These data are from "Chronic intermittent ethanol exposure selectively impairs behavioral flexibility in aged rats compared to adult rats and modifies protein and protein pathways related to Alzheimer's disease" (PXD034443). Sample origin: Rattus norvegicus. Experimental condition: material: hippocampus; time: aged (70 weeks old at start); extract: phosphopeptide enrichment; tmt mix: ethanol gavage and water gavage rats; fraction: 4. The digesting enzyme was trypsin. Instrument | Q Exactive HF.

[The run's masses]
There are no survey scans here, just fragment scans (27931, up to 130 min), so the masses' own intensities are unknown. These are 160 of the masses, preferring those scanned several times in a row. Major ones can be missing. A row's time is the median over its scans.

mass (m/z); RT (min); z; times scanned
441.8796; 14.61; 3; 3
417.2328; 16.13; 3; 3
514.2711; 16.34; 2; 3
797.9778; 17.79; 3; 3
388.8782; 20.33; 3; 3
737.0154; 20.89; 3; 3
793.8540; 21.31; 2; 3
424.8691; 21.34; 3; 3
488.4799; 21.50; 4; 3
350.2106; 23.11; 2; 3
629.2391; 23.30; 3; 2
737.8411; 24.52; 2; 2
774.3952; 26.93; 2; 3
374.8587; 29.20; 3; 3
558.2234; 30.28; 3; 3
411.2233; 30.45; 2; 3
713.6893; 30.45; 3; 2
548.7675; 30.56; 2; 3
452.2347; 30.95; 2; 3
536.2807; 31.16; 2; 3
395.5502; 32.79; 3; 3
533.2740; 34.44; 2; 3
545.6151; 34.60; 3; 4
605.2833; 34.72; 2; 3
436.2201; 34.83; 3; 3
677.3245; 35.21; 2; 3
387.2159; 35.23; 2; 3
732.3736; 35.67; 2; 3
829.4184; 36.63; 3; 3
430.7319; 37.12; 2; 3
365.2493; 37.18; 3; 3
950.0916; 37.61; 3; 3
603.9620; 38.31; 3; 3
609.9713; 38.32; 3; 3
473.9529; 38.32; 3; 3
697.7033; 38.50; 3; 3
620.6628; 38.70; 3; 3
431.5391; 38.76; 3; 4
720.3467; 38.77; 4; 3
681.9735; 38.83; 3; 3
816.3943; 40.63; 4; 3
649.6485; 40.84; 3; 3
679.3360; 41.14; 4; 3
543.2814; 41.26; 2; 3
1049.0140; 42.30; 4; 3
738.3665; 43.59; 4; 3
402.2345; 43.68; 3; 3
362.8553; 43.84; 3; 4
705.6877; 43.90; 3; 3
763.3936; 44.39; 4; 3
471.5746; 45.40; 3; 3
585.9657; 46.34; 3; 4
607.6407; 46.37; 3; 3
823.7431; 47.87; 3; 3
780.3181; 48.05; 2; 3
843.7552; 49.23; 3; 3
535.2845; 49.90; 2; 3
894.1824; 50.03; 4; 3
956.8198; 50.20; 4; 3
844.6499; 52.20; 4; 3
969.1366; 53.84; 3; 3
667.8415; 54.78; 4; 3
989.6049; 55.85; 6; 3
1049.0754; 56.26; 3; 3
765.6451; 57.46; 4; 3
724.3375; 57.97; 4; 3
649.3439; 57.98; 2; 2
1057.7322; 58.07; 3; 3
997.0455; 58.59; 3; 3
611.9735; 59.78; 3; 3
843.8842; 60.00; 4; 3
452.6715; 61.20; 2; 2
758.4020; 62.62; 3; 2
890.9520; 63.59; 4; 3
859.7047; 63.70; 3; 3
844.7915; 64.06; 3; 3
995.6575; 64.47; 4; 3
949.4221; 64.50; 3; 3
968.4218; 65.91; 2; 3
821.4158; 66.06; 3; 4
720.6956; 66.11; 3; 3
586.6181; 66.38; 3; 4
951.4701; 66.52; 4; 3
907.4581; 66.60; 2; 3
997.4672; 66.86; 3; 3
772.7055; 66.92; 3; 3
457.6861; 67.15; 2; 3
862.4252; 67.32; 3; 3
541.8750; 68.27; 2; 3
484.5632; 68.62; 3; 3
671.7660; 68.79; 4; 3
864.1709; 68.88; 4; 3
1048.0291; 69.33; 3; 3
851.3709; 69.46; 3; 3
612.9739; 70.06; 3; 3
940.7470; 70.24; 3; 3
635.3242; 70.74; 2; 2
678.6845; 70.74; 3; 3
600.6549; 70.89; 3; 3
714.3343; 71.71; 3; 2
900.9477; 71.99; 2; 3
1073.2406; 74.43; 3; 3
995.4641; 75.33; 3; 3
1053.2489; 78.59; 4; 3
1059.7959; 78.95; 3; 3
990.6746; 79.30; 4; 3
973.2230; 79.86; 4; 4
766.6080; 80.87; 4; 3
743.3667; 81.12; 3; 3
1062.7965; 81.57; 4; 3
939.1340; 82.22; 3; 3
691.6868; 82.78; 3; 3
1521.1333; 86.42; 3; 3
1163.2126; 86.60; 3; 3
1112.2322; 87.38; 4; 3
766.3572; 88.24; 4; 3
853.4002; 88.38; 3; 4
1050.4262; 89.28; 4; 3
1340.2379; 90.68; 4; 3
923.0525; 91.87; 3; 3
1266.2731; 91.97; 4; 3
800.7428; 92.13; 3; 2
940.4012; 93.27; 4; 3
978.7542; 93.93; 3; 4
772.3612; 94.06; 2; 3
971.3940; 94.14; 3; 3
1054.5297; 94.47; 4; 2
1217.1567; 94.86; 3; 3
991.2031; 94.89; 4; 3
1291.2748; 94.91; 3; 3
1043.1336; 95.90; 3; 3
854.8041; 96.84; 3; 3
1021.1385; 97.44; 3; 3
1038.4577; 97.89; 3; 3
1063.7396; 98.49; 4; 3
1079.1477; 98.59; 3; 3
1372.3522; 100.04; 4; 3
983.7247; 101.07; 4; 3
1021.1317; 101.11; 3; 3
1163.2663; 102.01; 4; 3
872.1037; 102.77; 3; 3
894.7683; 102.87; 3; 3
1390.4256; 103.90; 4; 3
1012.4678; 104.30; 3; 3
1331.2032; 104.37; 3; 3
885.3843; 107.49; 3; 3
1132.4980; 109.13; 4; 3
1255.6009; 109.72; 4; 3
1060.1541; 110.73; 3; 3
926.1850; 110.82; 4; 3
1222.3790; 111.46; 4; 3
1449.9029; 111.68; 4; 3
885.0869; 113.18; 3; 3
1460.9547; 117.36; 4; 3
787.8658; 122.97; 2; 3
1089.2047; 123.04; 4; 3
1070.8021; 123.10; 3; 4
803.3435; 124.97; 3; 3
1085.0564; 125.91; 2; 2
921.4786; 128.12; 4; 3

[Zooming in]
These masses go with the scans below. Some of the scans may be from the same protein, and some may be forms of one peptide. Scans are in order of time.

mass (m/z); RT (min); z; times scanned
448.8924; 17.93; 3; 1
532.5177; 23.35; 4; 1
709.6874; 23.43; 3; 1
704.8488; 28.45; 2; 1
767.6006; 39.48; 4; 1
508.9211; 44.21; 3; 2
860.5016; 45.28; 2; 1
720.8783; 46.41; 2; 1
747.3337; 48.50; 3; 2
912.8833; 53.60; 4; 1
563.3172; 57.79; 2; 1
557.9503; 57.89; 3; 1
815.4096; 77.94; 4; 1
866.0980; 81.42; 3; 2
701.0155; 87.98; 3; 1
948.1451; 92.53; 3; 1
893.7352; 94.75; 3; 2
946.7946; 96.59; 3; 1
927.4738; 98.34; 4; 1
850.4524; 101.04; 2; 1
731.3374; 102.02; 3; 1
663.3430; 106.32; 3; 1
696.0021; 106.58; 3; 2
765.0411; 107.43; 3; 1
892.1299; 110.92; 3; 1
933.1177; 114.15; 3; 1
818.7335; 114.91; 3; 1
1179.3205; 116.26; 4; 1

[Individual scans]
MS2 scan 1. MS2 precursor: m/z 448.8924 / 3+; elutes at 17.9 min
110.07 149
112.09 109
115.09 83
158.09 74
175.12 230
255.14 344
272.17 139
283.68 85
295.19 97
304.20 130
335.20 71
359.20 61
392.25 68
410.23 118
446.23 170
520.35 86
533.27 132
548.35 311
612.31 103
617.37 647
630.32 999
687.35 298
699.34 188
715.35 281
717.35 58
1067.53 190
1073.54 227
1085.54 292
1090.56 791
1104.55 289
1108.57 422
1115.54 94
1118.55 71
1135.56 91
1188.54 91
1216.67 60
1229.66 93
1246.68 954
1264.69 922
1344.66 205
Labelled peaks:
y1 +R 175.12
y2 +P 272.17
y3 +S 359.20
y4 +S 446.23
y5 +S 533.27
y6 +P 630.32
b1 +(tmtpro)-S 392.25
b2 +R 548.35
b3 +S(ph) 715.35
y1-NH3 158.09
y2-NH3 255.14
y6-H2O 612.31
y7-H3PO4 699.34
b3-H3PO4 617.37
a2 520.35
a3 687.35
p 1344.66
R-NH3 immonium 112.09
Proposed peptide: (tmtpro)-SRS(ph)PSSSPR - confident
Protein: FYVE, RhoGEF and PH domain containing 6 (Fgd6, A0A0G2K7L6)

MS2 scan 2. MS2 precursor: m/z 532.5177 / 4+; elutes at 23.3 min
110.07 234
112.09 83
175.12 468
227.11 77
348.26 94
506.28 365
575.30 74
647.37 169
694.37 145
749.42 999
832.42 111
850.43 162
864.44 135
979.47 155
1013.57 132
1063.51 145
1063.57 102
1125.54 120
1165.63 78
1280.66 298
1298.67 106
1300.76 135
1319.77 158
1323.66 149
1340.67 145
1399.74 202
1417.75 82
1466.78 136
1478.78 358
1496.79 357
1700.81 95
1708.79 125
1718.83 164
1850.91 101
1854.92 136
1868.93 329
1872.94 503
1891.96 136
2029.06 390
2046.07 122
Labelled peaks:
y1 +R 175.12
y4 +PPH 506.28
y6 +SR 749.42
y7 +D 864.44
y8 +D 979.47
b9 1718.83
b5-H3PO4 1165.63
b6-H3PO4 1280.66
b9-H2O 1700.81
H immonium 110.07
R-NH3 immonium 112.09
Proposed peptide: (tmtpro)-K(tmtpro)ES(ph)DDDSRPPHR - confident
Protein: MTCL family member 3 (Mtcl3, A0ABK0L8H3)

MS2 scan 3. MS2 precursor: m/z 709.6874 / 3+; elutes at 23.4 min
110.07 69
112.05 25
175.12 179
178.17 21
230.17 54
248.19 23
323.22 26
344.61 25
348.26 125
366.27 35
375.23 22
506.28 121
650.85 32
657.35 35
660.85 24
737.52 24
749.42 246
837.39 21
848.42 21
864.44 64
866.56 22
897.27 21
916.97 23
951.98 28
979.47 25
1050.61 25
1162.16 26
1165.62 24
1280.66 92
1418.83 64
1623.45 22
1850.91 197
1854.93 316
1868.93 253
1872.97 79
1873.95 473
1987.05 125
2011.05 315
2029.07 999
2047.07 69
The same neutral mass as scan 2, in a different charge state and at about the same time. Shared peaks include scan 2's y1, y4, y6, y7 and y8.
Labelled peaks:
y1 +R 175.12
y4 +PPH 506.28
y6 +SR 749.42
y7 +D 864.44
y8 +D 979.47
b1 +(tmtpro)-K(tmtpro) 737.52
b2 +E 866.56
b4-H3PO4 1050.61
b5-H3PO4 1165.62
b6-H3PO4 1280.66
H immonium 110.07
Proposed peptide: (tmtpro)-K(tmtpro)ES(ph)DDDSRPPHR - confident
Protein: MTCL family member 3 (Mtcl3, A0ABK0L8H3)

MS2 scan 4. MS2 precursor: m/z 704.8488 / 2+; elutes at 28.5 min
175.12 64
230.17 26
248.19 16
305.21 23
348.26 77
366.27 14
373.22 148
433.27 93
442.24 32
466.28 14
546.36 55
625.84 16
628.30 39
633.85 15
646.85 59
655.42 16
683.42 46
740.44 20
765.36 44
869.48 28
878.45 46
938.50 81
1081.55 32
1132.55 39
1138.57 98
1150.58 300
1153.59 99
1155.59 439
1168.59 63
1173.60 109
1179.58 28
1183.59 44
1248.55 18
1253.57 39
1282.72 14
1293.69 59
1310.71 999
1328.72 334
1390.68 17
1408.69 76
Labelled peaks:
y1 +R 175.12
y3 +PT 373.22
b1 +(tmtpro)-Q 433.27
b2 +L 546.36
b3 +H 683.42
b4 +G 740.44
b5 +E 869.48
y4-H3PO4 442.24
y6-H3PO4 628.30
y7-H3PO4 765.36
y8-H3PO4 878.45
b6-H3PO4 938.50
a3 655.42
p 1408.69
tag ion 305.21
Proposed peptide: (tmtpro)-QLHGES(ph)PTR - confident
Protein: Regulating synaptic membrane exocytosis protein 2 (Rims2, Q9JIS1)

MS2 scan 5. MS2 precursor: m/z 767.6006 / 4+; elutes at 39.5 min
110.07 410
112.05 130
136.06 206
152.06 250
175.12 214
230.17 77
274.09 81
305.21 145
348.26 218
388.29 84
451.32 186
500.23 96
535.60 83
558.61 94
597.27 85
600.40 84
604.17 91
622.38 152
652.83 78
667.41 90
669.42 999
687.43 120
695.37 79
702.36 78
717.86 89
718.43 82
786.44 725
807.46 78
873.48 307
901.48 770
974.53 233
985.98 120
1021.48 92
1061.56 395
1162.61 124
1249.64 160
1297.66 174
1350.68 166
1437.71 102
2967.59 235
Labelled peaks:
y1 +R 175.12
y7 786.44
y8 +S 873.48
y9 +T 974.53
y10 +S 1061.56
y11 +T 1162.61
y12 +S 1249.64
y13 +T 1350.68
y14 +S 1437.71
y21²⁺ 985.98
b7-H3PO4²⁺ 500.23
H immonium 110.07
tag ion 305.21
Proposed peptide: (tmtpro)-GASRS(ph)SS(ph)PGAGGGHSTSTSTSPATTLQR - doubtful; (tmtpro)-GASRSS(ph)S(ph)PGAGGGHSTSTSTSPATTLQR - doubtful; (tmtpro)-GAS(ph)RSSS(ph)PGAGGGHSTSTSTSPATTLQR - doubtful
Protein: IQ motif and Sec7 domain ArfGEF 2 (Iqsec2, A0A8I6GKX8), if the peptide is right

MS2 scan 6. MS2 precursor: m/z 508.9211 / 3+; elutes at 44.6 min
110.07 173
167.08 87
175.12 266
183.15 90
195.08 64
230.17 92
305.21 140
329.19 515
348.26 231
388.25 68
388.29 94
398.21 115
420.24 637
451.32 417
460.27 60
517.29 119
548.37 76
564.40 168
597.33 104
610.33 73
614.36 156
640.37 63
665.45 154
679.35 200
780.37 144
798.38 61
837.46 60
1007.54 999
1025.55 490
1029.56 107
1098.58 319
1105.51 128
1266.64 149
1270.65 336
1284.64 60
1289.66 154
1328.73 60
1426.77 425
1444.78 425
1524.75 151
Labelled peaks:
y1 +R 175.12
y3 +PG 329.19
y10 1105.51
b1 +(tmtpro)-D 420.24
b2 +P 517.29
b7 1029.56
y4-H3PO4 398.21
y10-H3PO4 1007.54
b8-H3PO4 1098.58
p 1524.75
int. PLGARD 610.33
tag ion 305.21
Proposed peptide: (tmtpro)-DPLGARDS(ph)PGR - confident
Protein: IQ motif and Sec7 domain ArfGEF 2 (Iqsec2, A0A8I6GKX8)

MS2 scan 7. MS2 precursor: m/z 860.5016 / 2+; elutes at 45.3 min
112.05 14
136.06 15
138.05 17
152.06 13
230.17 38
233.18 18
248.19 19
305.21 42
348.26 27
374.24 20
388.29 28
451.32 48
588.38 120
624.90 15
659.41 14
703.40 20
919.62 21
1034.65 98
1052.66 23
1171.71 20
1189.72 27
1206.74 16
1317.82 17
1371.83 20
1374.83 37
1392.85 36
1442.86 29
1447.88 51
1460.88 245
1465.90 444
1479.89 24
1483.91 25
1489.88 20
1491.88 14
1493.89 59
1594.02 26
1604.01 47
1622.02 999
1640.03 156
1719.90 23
Labelled peaks:
y1 +K(tmtpro) 451.32
b3 +(tmtpro)-SPV 588.38
b4 +A 659.41
tag ion 305.21
Proposed peptide: (tmtpro)-SPVASSIWHK(tmtpro) - doubtful
Protein: Exonuclease 1 (Exo1, A6JGC0), if the peptide is right

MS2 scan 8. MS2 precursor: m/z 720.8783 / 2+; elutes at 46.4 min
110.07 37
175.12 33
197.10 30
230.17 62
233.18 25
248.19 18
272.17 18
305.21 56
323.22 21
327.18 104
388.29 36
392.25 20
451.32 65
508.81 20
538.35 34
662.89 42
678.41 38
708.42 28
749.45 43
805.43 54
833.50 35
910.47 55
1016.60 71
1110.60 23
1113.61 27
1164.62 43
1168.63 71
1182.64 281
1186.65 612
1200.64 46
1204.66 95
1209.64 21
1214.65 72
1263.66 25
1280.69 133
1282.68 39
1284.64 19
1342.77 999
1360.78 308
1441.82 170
Labelled peaks:
y1 +K(tmtpro) 451.32
y2 +S 538.35
b3 +(ac)-AGR 327.18
y4-H3PO4 678.41
y5-H3PO4 749.45
y8-H3PO4 1016.60
y8-H3PO4²⁺ 508.81
b9-H3PO4 805.43
tag ion 305.21
Proposed peptide: (ac)-AGRPAVAAS(ph)SK(tmtpro) - fairly confident
Protein: Cytochrome b-c1 complex subunit 7 (Uqcrb, K3W4V0)

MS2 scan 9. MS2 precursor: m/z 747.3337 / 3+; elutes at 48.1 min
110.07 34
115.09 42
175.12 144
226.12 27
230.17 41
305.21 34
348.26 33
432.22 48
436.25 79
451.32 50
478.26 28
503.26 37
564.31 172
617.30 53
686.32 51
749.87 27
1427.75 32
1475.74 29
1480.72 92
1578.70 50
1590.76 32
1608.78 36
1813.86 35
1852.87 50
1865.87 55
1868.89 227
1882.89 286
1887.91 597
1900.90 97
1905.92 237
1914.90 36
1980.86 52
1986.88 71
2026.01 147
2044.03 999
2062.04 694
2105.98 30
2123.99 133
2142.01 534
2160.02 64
Labelled peaks:
y1 +R 175.12
y4 +GAE 432.22
y5 +A 503.26
y6 +N 617.30
b1 +(tmtpro)-M 436.25
b2 +Q 564.31
y7-H3PO4 686.32
y9-H3PO4²⁺ 478.26
y15-H3PO4 1578.70
tag ion 305.21
Proposed peptide: (tmtpro)-MQPQS(ph)SGSLRS(ph)NAGAER - tentative; (tmtpro)-MQPQSS(ph)GSLRS(ph)NAGAER - doubtful; (tmtpro)-MQPQSSGS(ph)LRS(ph)NAGAER - doubtful
Protein: Bridge-like lipid transfer protein family member 1 (Bltp1, F1LVK0)

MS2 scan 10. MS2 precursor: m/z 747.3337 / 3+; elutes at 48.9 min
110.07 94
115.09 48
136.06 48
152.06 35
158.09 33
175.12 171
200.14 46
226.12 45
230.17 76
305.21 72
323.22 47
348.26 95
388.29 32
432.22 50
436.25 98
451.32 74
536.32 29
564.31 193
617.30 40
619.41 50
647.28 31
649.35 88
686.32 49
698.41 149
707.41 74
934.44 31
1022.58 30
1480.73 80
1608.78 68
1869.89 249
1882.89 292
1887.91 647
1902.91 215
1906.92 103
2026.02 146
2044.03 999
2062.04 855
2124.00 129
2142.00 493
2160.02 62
Labelled peaks:
y1 +R 175.12
y4 +GAE 432.22
y6 +NA 617.30
b1 +(tmtpro)-M 436.25
b2 +Q 564.31
y1-NH3 158.09
y7-H3PO4 686.32
a2 536.32
tag ion 305.21
Proposed peptide: (tmtpro)-MQPQS(ph)SGSLRS(ph)NAGAER - doubtful; (tmtpro)-MQPQSS(ph)GSLRS(ph)NAGAER - doubtful; (tmtpro)-MQPQSSGS(ph)LRS(ph)NAGAER - doubtful; (tmtpro)-MQPQS(ph)SGS(ph)LRSNAGAER - doubtful
Protein: Bridge-like lipid transfer protein family member 1 (Bltp1, F1LVK0), if the peptide is right

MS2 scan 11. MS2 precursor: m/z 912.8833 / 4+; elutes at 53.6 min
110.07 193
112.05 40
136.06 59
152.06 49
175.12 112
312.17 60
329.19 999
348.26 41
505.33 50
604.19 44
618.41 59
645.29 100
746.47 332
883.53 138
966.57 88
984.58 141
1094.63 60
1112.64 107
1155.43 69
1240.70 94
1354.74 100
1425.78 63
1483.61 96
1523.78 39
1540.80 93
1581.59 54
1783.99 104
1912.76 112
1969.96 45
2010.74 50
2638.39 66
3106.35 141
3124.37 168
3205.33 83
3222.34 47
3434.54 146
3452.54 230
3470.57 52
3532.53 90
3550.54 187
Labelled peaks:
y1 +R 175.12
y3 +PG 329.19
y7 645.29
b2 +(tmtpro)-LS 505.33
b3 +L 618.41
b4 +Q 746.47
b5 +H 883.53
b6 +T 984.58
b7 +Q 1112.64
b8 +Q 1240.70
b9 +N 1354.74
b10 +A 1425.78
b11 +D 1540.80
b15 1969.96
y3-NH3 312.17
y15-H3PO4 1581.59
y19-H3PO4 2010.74
b6-H2O 966.57
b7-H2O 1094.63
b11-NH3 1523.78
b27-H3PO4 3222.34
H immonium 110.07
Proposed peptide: (tmtpro)-LSLQHTQQNADGQEDGES(ph)ERNS(ph)DGSGDPGR - fairly confident
Protein: Carboxyl-terminal PDZ ligand of neuronal nitric oxide synthase protein (Nos1ap, O54960)

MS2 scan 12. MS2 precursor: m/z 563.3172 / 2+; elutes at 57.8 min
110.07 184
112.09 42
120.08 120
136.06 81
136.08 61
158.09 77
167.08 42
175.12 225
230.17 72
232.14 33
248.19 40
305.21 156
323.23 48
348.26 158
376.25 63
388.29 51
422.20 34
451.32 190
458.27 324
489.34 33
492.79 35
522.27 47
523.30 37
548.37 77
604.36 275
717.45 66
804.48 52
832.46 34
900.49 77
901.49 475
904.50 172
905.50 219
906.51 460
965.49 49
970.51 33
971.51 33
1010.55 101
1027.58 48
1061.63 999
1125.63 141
Labelled peaks:
y1 +R 175.12
y4 +LSM(ox) 522.27
b1 +(tmtpro)-A 376.25
b2 +L 489.34
b3 +D 604.36
b4 +L 717.45
b5 +S 804.48
y1-NH3 158.09
y4-CH4SO 458.27
a1 348.26
p 1125.63
R-NH3 immonium 112.09
tag ion 305.21
Proposed peptide: (tmtpro)-ALDLSM(ox)R - confident
Protein: Cytochrome b-c1 complex subunit 7 (Uqcrb, K3W4V0)

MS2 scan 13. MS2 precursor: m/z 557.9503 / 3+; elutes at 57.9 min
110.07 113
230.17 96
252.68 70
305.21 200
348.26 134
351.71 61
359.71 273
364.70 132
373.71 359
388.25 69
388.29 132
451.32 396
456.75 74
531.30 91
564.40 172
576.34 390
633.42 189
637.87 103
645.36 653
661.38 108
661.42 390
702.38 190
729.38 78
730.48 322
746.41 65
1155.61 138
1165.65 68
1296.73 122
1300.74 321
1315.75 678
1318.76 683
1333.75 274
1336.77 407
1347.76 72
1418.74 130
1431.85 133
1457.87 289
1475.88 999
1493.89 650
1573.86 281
Labelled peaks:
y1 +K(tmtpro) 451.32
y2 +L 564.40
b2 +(tmtpro)-RD 576.34
y3-H3PO4 633.42
y4-H3PO4 730.48
b3-H2O 645.36
b4-H3PO4 746.41
b4-H3PO4²⁺ 373.71
tag ion 305.21
Proposed peptide: (tmtpro)-RDST(ph)PS(ph)LK(tmtpro) - leaning; (tmtpro)-RDS(ph)TPS(ph)LK(tmtpro) - doubtful
Protein: Low density lipoprotein receptor adapter protein 1 (Ldlrap1, D3ZAR1)

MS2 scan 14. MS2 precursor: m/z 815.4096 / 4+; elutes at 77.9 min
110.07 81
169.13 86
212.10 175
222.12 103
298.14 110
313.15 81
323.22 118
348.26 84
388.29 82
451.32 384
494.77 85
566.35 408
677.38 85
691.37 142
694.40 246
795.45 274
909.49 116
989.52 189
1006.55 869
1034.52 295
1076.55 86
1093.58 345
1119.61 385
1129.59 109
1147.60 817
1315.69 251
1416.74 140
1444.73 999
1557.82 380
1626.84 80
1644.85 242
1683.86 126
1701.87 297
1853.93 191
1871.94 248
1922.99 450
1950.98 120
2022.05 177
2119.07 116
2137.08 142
Labelled peaks:
y1 +K(tmtpro) 451.32
y2 +D 566.35
y3 +Q 694.40
y4 +T 795.45
y5 +N 909.49
y6 +P 1006.55
y7 +S 1093.58
b3 +(tmtpro)-RDD 691.37
b7 1034.52
b8 +I 1147.60
b10 +PA 1315.69
b11 +E 1444.73
b12 +I 1557.82
b13 +S 1644.85
b14 +G 1701.87
y3-NH3 677.38
y6-NH3 989.52
y6-H2O²⁺ 494.77
y7-NH3 1076.55
b8-H2O 1129.59
b13-H2O 1626.84
b14-H2O 1683.86
b16-H3PO4 1871.94
a8 1119.61
a11 1416.74
int. PN 212.10
int. PAE 298.14
int. PNT 313.15
Proposed peptide: (tmtpro)-RDDGQASIPAEISGTS(ph)PVSPNTQDK(tmtpro) - fairly confident; (tmtpro)-RDDGQASIPAEISGT(ph)SPVSPNTQDK(tmtpro) - doubtful
Protein: Bridge-like lipid transfer protein family member 1 (Bltp1, F1LVK0)

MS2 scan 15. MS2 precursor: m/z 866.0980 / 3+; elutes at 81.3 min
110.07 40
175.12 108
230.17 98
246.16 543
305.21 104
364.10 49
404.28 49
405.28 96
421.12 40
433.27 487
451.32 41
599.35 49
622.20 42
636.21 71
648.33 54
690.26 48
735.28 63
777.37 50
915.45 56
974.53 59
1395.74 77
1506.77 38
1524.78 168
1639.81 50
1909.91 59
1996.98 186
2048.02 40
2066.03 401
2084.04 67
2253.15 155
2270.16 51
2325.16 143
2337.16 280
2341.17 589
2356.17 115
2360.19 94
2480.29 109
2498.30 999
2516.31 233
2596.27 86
Labelled peaks:
y1 +R 175.12
y2 +A 246.16
y6 648.33
y7 +E 777.37
y10 +GK(tmtpro)E 1395.74
y11 +E 1524.78
y12 +D 1639.81
b1 +(tmtpro)-Q 433.27
y11-H2O 1506.77
y16-H3PO4 2066.03
b3-H3PO4 599.35
b6-H3PO4 974.53
b15-H3PO4 2253.15
a1 405.28
p 2596.27
tag ion 305.21
Proposed peptide: (tmtpro)-QPS(ph)LFDEGK(tmtpro)EETSVDAR - confident
Protein: Exosome complex component 10 (Exosc10, D4A1X2)

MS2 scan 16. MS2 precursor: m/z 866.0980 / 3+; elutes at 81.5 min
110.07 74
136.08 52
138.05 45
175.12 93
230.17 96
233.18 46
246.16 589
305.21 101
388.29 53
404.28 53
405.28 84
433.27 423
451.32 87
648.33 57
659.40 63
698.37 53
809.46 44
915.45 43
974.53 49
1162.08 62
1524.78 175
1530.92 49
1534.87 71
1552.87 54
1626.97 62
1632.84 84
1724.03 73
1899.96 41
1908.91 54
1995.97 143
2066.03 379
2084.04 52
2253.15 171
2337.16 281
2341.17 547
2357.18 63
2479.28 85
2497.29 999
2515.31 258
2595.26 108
The same precursor as scan 15 and at about the same time. Recurring here: that scan's b1, y1, y2, y6 and y11.
Labelled peaks:
y1 +R 175.12
y2 +A 246.16
y6 648.33
y10²⁺ 698.37
y11 +E 1524.78
y14 +LFD 1899.96
b1 +(tmtpro)-Q 433.27
y16-H3PO4 2066.03
b6-H3PO4 974.53
b15-H3PO4 2253.15
a1 405.28
tag ion 305.21
Proposed peptide: (tmtpro)-QPS(ph)LFDEGK(tmtpro)EETSVDAR - fairly confident
Protein: Exosome complex component 10 (Exosc10, D4A1X2)

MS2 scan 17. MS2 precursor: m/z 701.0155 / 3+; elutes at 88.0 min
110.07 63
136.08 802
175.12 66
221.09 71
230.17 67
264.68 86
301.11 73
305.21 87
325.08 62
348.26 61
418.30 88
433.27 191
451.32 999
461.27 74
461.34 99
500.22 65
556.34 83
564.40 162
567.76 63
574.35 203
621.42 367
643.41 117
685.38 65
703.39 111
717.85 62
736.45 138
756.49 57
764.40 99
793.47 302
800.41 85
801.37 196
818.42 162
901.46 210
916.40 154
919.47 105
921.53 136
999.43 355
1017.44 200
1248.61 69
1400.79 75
Labelled peaks:
y1 +K(tmtpro) 451.32
y2 +L 564.40
y3 +G 621.42
y4 +D 736.45
y5 +G 793.47
y7 +GA 921.53
y7²⁺ 461.27
b4 801.37
b5 +D 916.40
b6 +T 1017.44
b3-H3PO4 574.35
b4-H3PO4 703.39
b5-H3PO4 818.42
b6-H3PO4 919.47
b6-H2O 999.43
int. YG 221.09
int. GAGD 301.11
Y immonium 136.08
tag ion 305.21
Proposed peptide: (tmtpro)-SS(ph)LEDTYGAGDGLK(tmtpro) - leaning; (tmtpro)-S(ph)SLEDTYGAGDGLK(tmtpro) - doubtful
Protein: IQ motif and Sec7 domain ArfGEF 2 (Iqsec2, A0A8I6GKX8)

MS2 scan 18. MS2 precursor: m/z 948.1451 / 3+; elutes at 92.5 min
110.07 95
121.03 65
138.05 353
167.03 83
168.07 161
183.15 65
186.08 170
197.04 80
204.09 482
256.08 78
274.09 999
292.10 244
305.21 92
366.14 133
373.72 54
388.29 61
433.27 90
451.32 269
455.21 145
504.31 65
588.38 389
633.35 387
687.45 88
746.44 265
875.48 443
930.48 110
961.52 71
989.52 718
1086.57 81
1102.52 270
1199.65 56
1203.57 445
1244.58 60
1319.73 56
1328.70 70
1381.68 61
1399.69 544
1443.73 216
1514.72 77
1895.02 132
Labelled peaks:
y1 +K(tmtpro) 451.32
y2 +H 588.38
y3 +V 687.45
y4 +Y(ph) 930.48
y6 +GD 1102.52
y7 +T 1203.57
y9 +PV 1399.69
y10 +D 1514.72
b1 +(tmtpro)-Q 433.27
b2 +A 504.31
b3 +E 633.35
b4 +I 746.44
b5 +E 875.48
b6 +N 989.52
b7 +P 1086.57
b8 +L 1199.65
b9 +E 1328.70
b10 +D 1443.73
y9-H2O 1381.68
a6 961.52
int. PLED 455.21
H immonium 110.07
tag ion 305.21
Proposed peptide: (tmtpro)-QAEIENPLEDPVTGDY(ph)VHK(tmtpro) - confident
Protein: V-type proton ATPase 116 kDa subunit a 1 (Atp6v0a1, P25286)

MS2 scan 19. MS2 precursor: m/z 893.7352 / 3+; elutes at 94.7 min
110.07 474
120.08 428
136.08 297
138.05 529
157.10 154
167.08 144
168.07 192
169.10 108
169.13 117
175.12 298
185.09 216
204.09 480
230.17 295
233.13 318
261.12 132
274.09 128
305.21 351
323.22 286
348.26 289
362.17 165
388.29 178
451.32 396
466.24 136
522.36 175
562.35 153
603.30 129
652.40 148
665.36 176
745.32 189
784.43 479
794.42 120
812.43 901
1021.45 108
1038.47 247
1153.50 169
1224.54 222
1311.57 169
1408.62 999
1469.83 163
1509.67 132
Labelled peaks:
y1 +R 175.12
y3 +QY 466.24
y4 +H 603.30
y8 1038.47
y9 +D 1153.50
y10 +A 1224.54
y11 +S 1311.57
y12 +P 1408.62
y13 +T 1509.67
y8-NH3 1021.45
b4-H3PO4 665.36
b4-H2O 745.32
b5-H3PO4 812.43
int. PS-CO 157.10
int. PS-H2O 167.08
int. PS 185.09
int. PY-CO 233.13
int. PY 261.12
int. PYT 362.17
H immonium 110.07
F immonium 120.08
Y immonium 136.08
tag ion 305.21
Proposed peptide: (tmtpro)-S(ph)FGSFPYTPSADSNSFHQYR - fairly confident; (tmtpro)-SFGS(ph)FPYTPSADSNSFHQYR - doubtful
Protein: Bridge-like lipid transfer protein family member 1 (Bltp1, F1LVK0)

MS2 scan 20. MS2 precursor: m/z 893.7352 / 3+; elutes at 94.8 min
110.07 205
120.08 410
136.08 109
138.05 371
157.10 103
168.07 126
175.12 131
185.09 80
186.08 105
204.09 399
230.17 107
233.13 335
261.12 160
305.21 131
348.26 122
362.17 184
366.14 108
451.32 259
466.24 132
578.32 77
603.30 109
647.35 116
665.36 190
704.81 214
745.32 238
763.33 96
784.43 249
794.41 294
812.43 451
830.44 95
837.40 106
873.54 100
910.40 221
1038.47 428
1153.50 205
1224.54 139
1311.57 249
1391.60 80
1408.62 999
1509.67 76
The same precursor as scan 19 and at about the same time. Shared peaks include that scan's y3, y4, y8, y9, y10, y11, y12 and y13.
Labelled peaks:
y1 +R 175.12
y3 +QY 466.24
y4 +H 603.30
y6 +SF 837.40
y8 +SN 1038.47
y9 +D 1153.50
y10 +A 1224.54
y11 +S 1311.57
y12 +P 1408.62
y12²⁺ 704.81
y13 +T 1509.67
b4 763.33
b5 +F 910.40
y12-NH3 1391.60
b3-H3PO4 578.32
b4-H3PO4 665.36
b4-H2O 745.32
b5-H3PO4 812.43
int. PS-CO 157.10
int. PS 185.09
int. PY-CO 233.13
int. PY 261.12
int. PYT 362.17
H immonium 110.07
F immonium 120.08
Y immonium 136.08
tag ion 305.21
Proposed peptide: (tmtpro)-S(ph)FGSFPYTPSADSNSFHQYR - confident
Protein: Bridge-like lipid transfer protein family member 1 (Bltp1, F1LVK0)

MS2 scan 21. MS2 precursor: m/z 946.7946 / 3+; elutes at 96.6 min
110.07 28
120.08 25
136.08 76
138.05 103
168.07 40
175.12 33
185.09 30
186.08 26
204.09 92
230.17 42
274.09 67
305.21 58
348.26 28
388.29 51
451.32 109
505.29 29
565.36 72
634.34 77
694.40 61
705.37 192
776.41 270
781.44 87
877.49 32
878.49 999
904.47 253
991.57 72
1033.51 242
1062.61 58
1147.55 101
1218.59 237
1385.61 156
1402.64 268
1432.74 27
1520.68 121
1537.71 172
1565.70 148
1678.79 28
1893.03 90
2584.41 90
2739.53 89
Labelled peaks:
y1 +K(tmtpro) 451.32
y2 +N 565.36
y3 +E 694.40
y4 +S 781.44
y5 +P 878.49
y6 +I 991.57
y7 +A 1062.61
b2 +(tmtpro)-AE 505.29
b3 +E 634.34
b4 +A 705.37
b5 +A 776.41
b6 +Q 904.47
b7 +E 1033.51
b8 +N 1147.55
b9 +A 1218.59
b11-H3PO4 1402.64
b12-H3PO4 1565.70
b13-H3PO4 1678.79
a1 348.26
int. PS 185.09
Y immonium 136.08
tag ion 305.21
Proposed peptide: (tmtpro)-AEEAAQENAS(ph)DYLAIPSENK(tmtpro) - confident
Protein: Sodium channel regulatory subunit beta-3 (Scn3b, Q9JK00)

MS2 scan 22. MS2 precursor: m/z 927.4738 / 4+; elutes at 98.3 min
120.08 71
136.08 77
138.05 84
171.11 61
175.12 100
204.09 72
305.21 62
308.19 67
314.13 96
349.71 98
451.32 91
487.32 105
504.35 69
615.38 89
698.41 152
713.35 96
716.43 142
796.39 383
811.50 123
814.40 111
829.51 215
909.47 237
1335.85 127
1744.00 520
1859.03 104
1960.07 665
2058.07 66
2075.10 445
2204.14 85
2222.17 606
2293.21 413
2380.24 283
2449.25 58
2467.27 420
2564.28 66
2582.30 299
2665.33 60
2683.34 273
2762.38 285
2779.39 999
Labelled peaks:
y1 +R 175.12
y9 1335.85
y12 +TFC(cam) 1744.00
y13 +D 1859.03
y14 +T 1960.07
y15 +D 2075.10
y16 +F 2222.17
y17 +A 2293.21
y18 +S 2380.24
y19 +S 2467.27
y20 +D 2582.30
y21 +T 2683.34
b3 +(tmtpro)-S(ph)LQ 713.35
b4 +T 814.40
y15-NH3 2058.07
y16-H2O 2204.14
y19-H2O 2449.25
y20-H2O 2564.28
y21-H2O 2665.33
y22-H2O 2762.38
b2-H3PO4 487.32
b3-H3PO4 615.38
b4-H3PO4 716.43
b4-H2O 796.39
b5-H3PO4 829.51
b5-H2O 909.47
int. PTD 314.13
F immonium 120.08
tag ion 305.21
Proposed peptide: (tmtpro)-S(ph)LQTLPTDSSAFDTDTFC(cam)PPRPK(tmtpro)PLAR - confident
Protein: Mitochondrial dynamics protein MID51 (Mief1, Q5XIS8)

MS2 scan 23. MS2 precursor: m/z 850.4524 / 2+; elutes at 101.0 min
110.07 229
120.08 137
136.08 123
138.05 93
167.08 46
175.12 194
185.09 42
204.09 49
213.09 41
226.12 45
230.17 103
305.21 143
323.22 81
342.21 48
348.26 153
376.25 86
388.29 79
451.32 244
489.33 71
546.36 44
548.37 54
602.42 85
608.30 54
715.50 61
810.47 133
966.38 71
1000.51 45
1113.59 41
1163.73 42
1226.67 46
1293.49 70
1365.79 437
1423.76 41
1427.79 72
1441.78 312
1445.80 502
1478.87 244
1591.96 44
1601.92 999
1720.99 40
Labelled peaks:
y1 +R 175.12
b1 +(tmtpro)-A 376.25
b2 +L 489.33
b3 +L 602.42
b4 +L 715.50
y9-H3PO4 1000.51
y10-H3PO4 1113.59
y11-H3PO4 1226.67
a1 348.26
tag ion 305.21
Proposed peptide: (tmtpro)-ALLLQGT(ph)ESLN(deam)R - tentative; (tmtpro)-ALLLQ(deam)GT(ph)ESLNR - doubtful
Protein: Vesicle transport through interaction with t-SNAREs homolog 1B (Vti1b, P58200), if the peptide is right

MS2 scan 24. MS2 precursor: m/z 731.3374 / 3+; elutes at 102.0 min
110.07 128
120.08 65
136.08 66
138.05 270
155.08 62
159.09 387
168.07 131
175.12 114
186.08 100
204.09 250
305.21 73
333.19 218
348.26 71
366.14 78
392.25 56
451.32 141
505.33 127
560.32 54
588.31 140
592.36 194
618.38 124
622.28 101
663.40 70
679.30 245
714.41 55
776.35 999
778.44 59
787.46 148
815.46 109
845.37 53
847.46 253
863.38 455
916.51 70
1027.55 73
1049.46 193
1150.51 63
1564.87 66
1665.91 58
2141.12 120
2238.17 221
Labelled peaks:
y1 +R 175.12
y3 +TG 333.19
y6 +SSD 622.28
y7 +G 679.30
y8 +P 776.35
y9 +S 863.38
y10 +W 1049.46
y11 +T 1150.51
b1 +(tmtpro)-S 392.25
b2 +I 505.33
b3 +S 592.36
b4 +W 778.44
y9-H2O 845.37
b5-H3PO4 847.46
int. PG 155.08
W immonium 159.09
tag ion 305.21
Proposed peptide: (tmtpro)-SISWS(ph)PTWSPGSSDTGR - confident
Protein: E2F transcription factor 1 (Necab3, D3ZKY0)

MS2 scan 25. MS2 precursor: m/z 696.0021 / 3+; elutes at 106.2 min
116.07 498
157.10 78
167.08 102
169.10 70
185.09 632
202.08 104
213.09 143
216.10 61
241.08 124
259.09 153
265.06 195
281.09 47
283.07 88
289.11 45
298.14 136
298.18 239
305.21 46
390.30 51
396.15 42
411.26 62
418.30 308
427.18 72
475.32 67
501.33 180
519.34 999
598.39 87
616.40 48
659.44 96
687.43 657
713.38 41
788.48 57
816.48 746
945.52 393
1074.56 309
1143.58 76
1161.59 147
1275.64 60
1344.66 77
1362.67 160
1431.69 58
Labelled peaks:
y1 +P 116.07
y2 +S(ph) 283.07
y3 +L 396.15
b1 +(tmtpro)-L 418.30
b2 +T 519.34
b3 +P 616.40
b4 +A 687.43
b5 +E 816.48
b6 +E 945.52
b7 +E 1074.56
b8 +S 1161.59
b9 +N 1275.64
b10 +S 1362.67
y2-H3PO4 185.09
y2-H2O 265.06
y3-H3PO4 298.18
y4-H3PO4 411.26
y7-H3PO4 713.38
b2-H2O 501.33
b3-H2O 598.39
b8-H2O 1143.58
b10-H2O 1344.66
b11-H2O 1431.69
a1 390.30
a4 659.44
a5 788.48
int. PA 169.10
int. SN 202.08
int. SQ 216.10
int. EE-H2O 241.08
int. EE 259.09
int. LS(ph) 281.09
int. SNS 289.11
int. PAE 298.14
int. PAEE 427.18
tag ion 305.21
Proposed peptide: (tmtpro)-LTPAEEESNSSQLLS(ph)P - confident
Protein: Metaxin (Mtx3, A0ABK0LPS2)

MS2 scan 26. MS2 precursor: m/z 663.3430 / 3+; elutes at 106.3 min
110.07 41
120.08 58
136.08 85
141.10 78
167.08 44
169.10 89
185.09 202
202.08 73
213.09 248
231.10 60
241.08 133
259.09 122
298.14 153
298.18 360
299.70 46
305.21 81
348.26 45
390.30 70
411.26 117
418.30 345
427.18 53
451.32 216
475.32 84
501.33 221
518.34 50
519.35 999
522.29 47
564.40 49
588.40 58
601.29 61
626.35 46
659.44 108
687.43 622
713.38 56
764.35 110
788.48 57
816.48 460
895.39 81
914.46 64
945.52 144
Against scan 25, this peptide measures about 97.98 Da lighter. The peaks in common include scan 25's b1, b2, b4, b5 and b6. Shifted by that mass: scan 25's y2 to 185.09, y3 to 298.18.
Labelled peaks:
y2 +S(-h2o)P 185.09
y3 +L 298.18
y4 +L 411.26
y6 +SQ 626.35
y7 +S 713.38
y9 +SN 914.46
b1 +(tmtpro)-L 418.30
b2 +T 519.35
b4 +PA 687.43
b5 +E 816.48
b6 +E 945.52
y2-H2O 167.08
y5-NH3 522.29
b2-H2O 501.33
a1 390.30
a3 588.40
a4 659.44
a5 788.48
int. PA-CO 141.10
int. PA 169.10
int. SN 202.08
int. EE-CO 231.10
int. EE-H2O 241.08
int. EE 259.09
int. PAE 298.14
int. PAEE 427.18
tag ion 305.21
Proposed peptide: (tmtpro)-LTPAEEESNSSQLLS(-h2o)P - fairly confident
Protein: Metaxin (Mtx3, A0ABK0LPS2)

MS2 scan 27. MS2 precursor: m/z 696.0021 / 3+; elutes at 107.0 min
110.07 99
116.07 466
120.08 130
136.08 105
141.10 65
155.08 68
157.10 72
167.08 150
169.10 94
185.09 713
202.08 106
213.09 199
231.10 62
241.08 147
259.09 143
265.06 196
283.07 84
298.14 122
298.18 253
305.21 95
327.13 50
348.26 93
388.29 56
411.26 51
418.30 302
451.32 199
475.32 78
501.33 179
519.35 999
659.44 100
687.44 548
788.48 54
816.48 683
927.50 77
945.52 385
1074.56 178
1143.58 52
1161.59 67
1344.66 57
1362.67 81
Same precursor as scan 25. Recurring here: that scan's b4, b5, b6, b7, b8, b10, y1 and y2.
Labelled peaks:
y1 +P 116.07
y2 +S(ph) 283.07
b1 +(tmtpro)-L 418.30
b2 +T 519.35
b4 +PA 687.44
b5 +E 816.48
b6 +E 945.52
b7 +E 1074.56
b8 +S 1161.59
b10 +NS 1362.67
y2-H3PO4 185.09
y2-H2O 265.06
y3-H3PO4 298.18
y4-H3PO4 411.26
b2-H2O 501.33
b6-H2O 927.50
b8-H2O 1143.58
b10-H2O 1344.66
a4 659.44
a5 788.48
int. PA-CO 141.10
int. PA 169.10
int. SN 202.08
int. EE-CO 231.10
int. EE-H2O 241.08
int. EE 259.09
int. PAE 298.14
tag ion 305.21
Proposed peptide: (tmtpro)-LTPAEEESNSSQLLS(ph)P - confident
Protein: Metaxin (Mtx3, A0ABK0LPS2)

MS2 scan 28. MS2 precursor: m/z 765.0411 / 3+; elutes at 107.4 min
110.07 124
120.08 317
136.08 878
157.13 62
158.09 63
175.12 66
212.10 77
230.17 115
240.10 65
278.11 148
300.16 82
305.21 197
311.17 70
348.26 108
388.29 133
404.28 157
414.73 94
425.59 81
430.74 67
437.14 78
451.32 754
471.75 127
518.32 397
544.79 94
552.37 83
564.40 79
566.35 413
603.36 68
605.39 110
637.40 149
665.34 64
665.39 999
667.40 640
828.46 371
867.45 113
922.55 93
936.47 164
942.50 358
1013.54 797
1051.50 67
Labelled peaks:
y1 +K(tmtpro) 451.32
y2 +D 566.35
y3 +T 667.40
b1 +(tmtpro)-V 404.28
b2 +N 518.32
b3 +F 665.39
b4 +Y 828.46
b5 +N 942.50
b6 +A 1013.54
y5-H3PO4 867.45
a3 637.40
int. YN 278.11
int. ALD 300.16
F immonium 120.08
Y immonium 136.08
tag ion 305.21
Proposed peptide: (tmtpro)-VNFYNALDSS(ph)MTDK(tmtpro) - leaning; (tmtpro)-VNFYNALDS(ph)SMTDK(tmtpro) - doubtful
Protein: Bridge-like lipid transfer protein family member 1 (Bltp1, F1LVK0)

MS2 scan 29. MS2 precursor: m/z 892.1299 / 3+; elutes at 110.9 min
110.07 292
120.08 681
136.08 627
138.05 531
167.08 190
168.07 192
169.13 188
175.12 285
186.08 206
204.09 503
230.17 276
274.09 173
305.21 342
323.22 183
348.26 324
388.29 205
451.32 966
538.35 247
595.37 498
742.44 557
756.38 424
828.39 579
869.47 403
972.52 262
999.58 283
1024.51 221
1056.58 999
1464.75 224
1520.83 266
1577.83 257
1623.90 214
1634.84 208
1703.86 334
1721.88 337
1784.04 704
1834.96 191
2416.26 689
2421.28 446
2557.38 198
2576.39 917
Labelled peaks:
y1 +K(tmtpro) 451.32
y2 +S 538.35
y3 +G 595.37
y4 +F 742.44
y7 +GSL 999.58
y12 1520.83
b7-H3PO4 1056.58
b11-H3PO4 1464.75
b12-H3PO4 1577.83
b13-H3PO4 1634.84
b14-H3PO4 1721.88
b15-H3PO4 1834.96
F immonium 120.08
tag ion 305.21
Proposed peptide: (tmtpro)-S(ph)QRPVSN(deam)SSSFLGSLFGSK(tmtpro) - fairly confident
Protein: IQ motif and Sec7 domain ArfGEF 2 (Iqsec2, A0A8I6GKX8)

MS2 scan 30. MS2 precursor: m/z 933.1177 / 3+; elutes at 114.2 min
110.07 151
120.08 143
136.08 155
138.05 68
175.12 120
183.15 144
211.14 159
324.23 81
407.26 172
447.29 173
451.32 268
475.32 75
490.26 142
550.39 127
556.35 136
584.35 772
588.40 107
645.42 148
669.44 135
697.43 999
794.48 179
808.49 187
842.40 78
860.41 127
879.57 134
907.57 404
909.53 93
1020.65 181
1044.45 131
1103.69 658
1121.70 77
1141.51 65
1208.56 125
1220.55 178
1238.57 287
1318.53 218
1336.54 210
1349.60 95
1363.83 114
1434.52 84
Labelled peaks:
y1 +R 175.12
y4 +LSD 490.26
y12 1434.52
b2 +(tmtpro)-AA 447.29
b3 +H 584.35
b4 +L 697.43
b5 +P 794.48
b6 +L 907.57
b7 +L 1020.65
b8 +T 1121.70
b10 +IE 1363.83
y8-H3PO4 860.41
y12-H3PO4 1336.54
b8-H2O 1103.69
a3 556.35
a4 669.44
a6 879.57
int. LP-CO 183.15
int. LP 211.14
int. LPL 324.23
H immonium 110.07
Proposed peptide: (tmtpro)-AAHLPLLTIEPPS(ph)DSS(ph)VDLSDR - tentative; (tmtpro)-AAHLPLLTIEPPS(ph)DS(ph)SVDLSDR - tentative
Protein: IQ motif and Sec7 domain ArfGEF 2 (Iqsec2, A0A8I6GKX8)

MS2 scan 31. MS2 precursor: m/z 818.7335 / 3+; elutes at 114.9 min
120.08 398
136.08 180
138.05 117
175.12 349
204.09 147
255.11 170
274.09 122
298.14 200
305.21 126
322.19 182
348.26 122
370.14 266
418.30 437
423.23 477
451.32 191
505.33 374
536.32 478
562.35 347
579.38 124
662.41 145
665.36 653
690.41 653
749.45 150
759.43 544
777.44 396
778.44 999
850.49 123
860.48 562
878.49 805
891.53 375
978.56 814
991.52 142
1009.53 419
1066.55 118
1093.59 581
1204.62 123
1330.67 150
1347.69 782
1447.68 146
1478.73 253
Labelled peaks:
y1 +R 175.12
y2 +F 322.19
y3 +T 423.23
y4 +I 536.32
y5 +E 665.36
y6 +L 778.44
y7 +L 891.53
y8 +S 978.56
y9 +D 1093.59
b1 +(tmtpro)-L 418.30
b2 +S 505.33
b3 +G 562.35
b4 +Q 690.41
b5 +S 777.44
b6 +T 878.49
b7 +M 1009.53
b8 +G 1066.55
y10-NH3 1204.62
y12-H3PO4 1347.69
y13-H3PO4 1478.73
b5-H2O 759.43
b6-H2O 860.48
b7-H2O 991.52
a4 662.41
a5 749.45
a6 850.49
F immonium 120.08
tag ion 305.21
Proposed peptide: (tmtpro)-LSGQSTMGS(ph)QDSLLEITFR - confident
Protein: Carboxyl-terminal PDZ ligand of neuronal nitric oxide synthase protein (Nos1ap, O54960)

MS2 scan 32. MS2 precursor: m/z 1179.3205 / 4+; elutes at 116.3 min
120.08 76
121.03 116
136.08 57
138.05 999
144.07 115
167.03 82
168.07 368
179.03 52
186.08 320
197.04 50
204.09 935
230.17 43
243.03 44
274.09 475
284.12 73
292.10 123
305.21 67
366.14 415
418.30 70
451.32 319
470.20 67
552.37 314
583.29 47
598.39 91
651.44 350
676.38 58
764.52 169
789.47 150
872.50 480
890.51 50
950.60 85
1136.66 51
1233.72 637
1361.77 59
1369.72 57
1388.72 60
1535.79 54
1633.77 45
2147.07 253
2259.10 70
Labelled peaks:
y1 +K(tmtpro) 451.32
y2 +T 552.37
y3 +V 651.44
y4 +I 764.52
y5 +W 950.60
y7 +GE 1136.66
y8 +P 1233.72
y9 +Q 1361.77
b1 +(tmtpro)-L 418.30
b3 +EE 676.38
b4 +L 789.47
b5 +T 890.51
b12 1633.77
b5-H2O 872.50
b11-H3PO4 1388.72
b12-H3PO4 1535.79
int. PGE 284.12
int. PGEW 470.20
int. PGEWI 583.29
F immonium 120.08
Y immonium 136.08
tag ion 305.21
Proposed peptide: (tmtpro)-LEELTPS(ph)SSSAFSSTSAESDMYYGQSLLQPGEWIVTK(tmtpro) - doubtful; (tmtpro)-LEELTPSS(ph)SSAFSSTSAESDMYYGQSLLQPGEWIVTK(tmtpro) - doubtful; (tmtpro)-LEELTPSSS(ph)SAFSSTSAESDMYYGQSLLQPGEWIVTK(tmtpro) - doubtful; (tmtpro)-LEELTPSSSS(ph)AFSSTSAESDMYYGQSLLQPGEWIVTK(tmtpro) - doubtful
Protein: Bridge-like lipid transfer protein family member 1 (Bltp1, F1LVK0), if the peptide is right

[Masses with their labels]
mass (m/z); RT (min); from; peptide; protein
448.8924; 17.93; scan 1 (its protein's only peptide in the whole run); (tmtpro)-SRS(ph)PSSSPR; Fgd6 (rests on one peptide)
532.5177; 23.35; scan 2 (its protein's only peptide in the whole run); (tmtpro)-K(tmtpro)ES(ph)DDDSRPPHR; Mtcl3 (rests on one peptide)
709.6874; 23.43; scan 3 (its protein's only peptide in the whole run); (tmtpro)-K(tmtpro)ES(ph)DDDSRPPHR; Mtcl3 (rests on one peptide)
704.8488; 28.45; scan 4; (tmtpro)-QLHGES(ph)PTR; Rims2
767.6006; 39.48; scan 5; (tmtpro)-GASRS(ph)SS(ph)PGAGGGHSTSTSTSPATTLQR (only a guess); Iqsec2, if the peptide is right
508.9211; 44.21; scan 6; (tmtpro)-DPLGARDS(ph)PGR; Iqsec2
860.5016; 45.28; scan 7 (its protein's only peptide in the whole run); (tmtpro)-SPVASSIWHK(tmtpro) (only a guess); Exo1, if the peptide is right (rests on one peptide)
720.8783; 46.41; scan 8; (ac)-AGRPAVAAS(ph)SK(tmtpro); Uqcrb
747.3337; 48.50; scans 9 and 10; (tmtpro)-MQPQS(ph)SGSLRS(ph)NAGAER (site uncertain); Bltp1
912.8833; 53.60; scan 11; (tmtpro)-LSLQHTQQNADGQEDGES(ph)ERNS(ph)DGSGDPGR; Nos1ap
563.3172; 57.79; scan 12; (tmtpro)-ALDLSM(ox)R; Uqcrb
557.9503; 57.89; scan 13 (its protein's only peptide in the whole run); (tmtpro)-RDST(ph)PS(ph)LK(tmtpro) (site uncertain); Ldlrap1 (rests on one peptide)
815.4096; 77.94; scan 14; (tmtpro)-RDDGQASIPAEISGTS(ph)PVSPNTQDK(tmtpro) (site uncertain); Bltp1
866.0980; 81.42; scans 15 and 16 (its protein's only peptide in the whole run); (tmtpro)-QPS(ph)LFDEGK(tmtpro)EETSVDAR; Exosc10 (rests on one peptide)
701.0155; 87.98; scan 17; (tmtpro)-SS(ph)LEDTYGAGDGLK(tmtpro) (site uncertain); Iqsec2
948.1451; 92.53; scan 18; (tmtpro)-QAEIENPLEDPVTGDY(ph)VHK(tmtpro); Atp6v0a1
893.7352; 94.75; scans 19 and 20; (tmtpro)-S(ph)FGSFPYTPSADSNSFHQYR; Bltp1
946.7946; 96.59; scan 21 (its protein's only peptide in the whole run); (tmtpro)-AEEAAQENAS(ph)DYLAIPSENK(tmtpro); Scn3b (rests on one peptide)
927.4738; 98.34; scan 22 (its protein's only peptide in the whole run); (tmtpro)-S(ph)LQTLPTDSSAFDTDTFC(cam)PPRPK(tmtpro)PLAR; Mief1 (rests on one peptide)
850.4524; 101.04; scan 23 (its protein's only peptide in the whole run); (tmtpro)-ALLLQGT(ph)ESLN(deam)R (only a guess); Vti1b, if the peptide is right (rests on one peptide)
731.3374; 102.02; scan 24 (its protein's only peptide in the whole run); (tmtpro)-SISWS(ph)PTWSPGSSDTGR; Necab3 (rests on one peptide)
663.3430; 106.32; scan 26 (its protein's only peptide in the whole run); (tmtpro)-LTPAEEESNSSQLLS(-h2o)P; Mtx3 (rests on one peptide)
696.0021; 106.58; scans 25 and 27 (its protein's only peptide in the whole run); (tmtpro)-LTPAEEESNSSQLLS(ph)P; Mtx3 (rests on one peptide)
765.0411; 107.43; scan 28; (tmtpro)-VNFYNALDSS(ph)MTDK(tmtpro) (site uncertain); Bltp1
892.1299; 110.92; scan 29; (tmtpro)-S(ph)QRPVSN(deam)SSSFLGSLFGSK(tmtpro); Iqsec2
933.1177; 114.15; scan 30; (tmtpro)-AAHLPLLTIEPPS(ph)DSS(ph)VDLSDR (site uncertain); Iqsec2
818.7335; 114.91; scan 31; (tmtpro)-LSGQSTMGS(ph)QDSLLEITFR; Nos1ap
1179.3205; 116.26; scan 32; (tmtpro)-LEELTPS(ph)SSSAFSSTSAESDMYYGQSLLQPGEWIVTK(tmtpro) (only a guess); Bltp1, if the peptide is right

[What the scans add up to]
- Scans 6, 17, 29 and 30: 4 peptides of IQ motif and Sec7 domain ArfGEF 2 (Iqsec2, A0A8I6GKX8). These scans cover residues 75-85, 588-609, 1123-1136 and 1194-1212 of its 1488 residues. Scan 5 may belong here too.
- Scans 8 and 12: 2 peptides of Cytochrome b-c1 complex subunit 7 (Uqcrb, K3W4V0). These scans cover residues 2-12 and 66-72 of its 111 residues.
- Scans 9, 14, 19, 20 and 28: 4 peptides of Bridge-like lipid transfer protein family member 1 (Bltp1, F1LVK0). These scans cover residues 1272-1296, 1361-1380, 1798-1814 and 4567-4580 of its 5042 residues. Scans 10 and 32 may belong here too.
- Scans 11 and 31: 2 peptides of Carboxyl-terminal PDZ ligand of neuronal nitric oxide synthase protein (Nos1ap, O54960). These scans cover residues 166-195 and 360-378 of its 503 residues.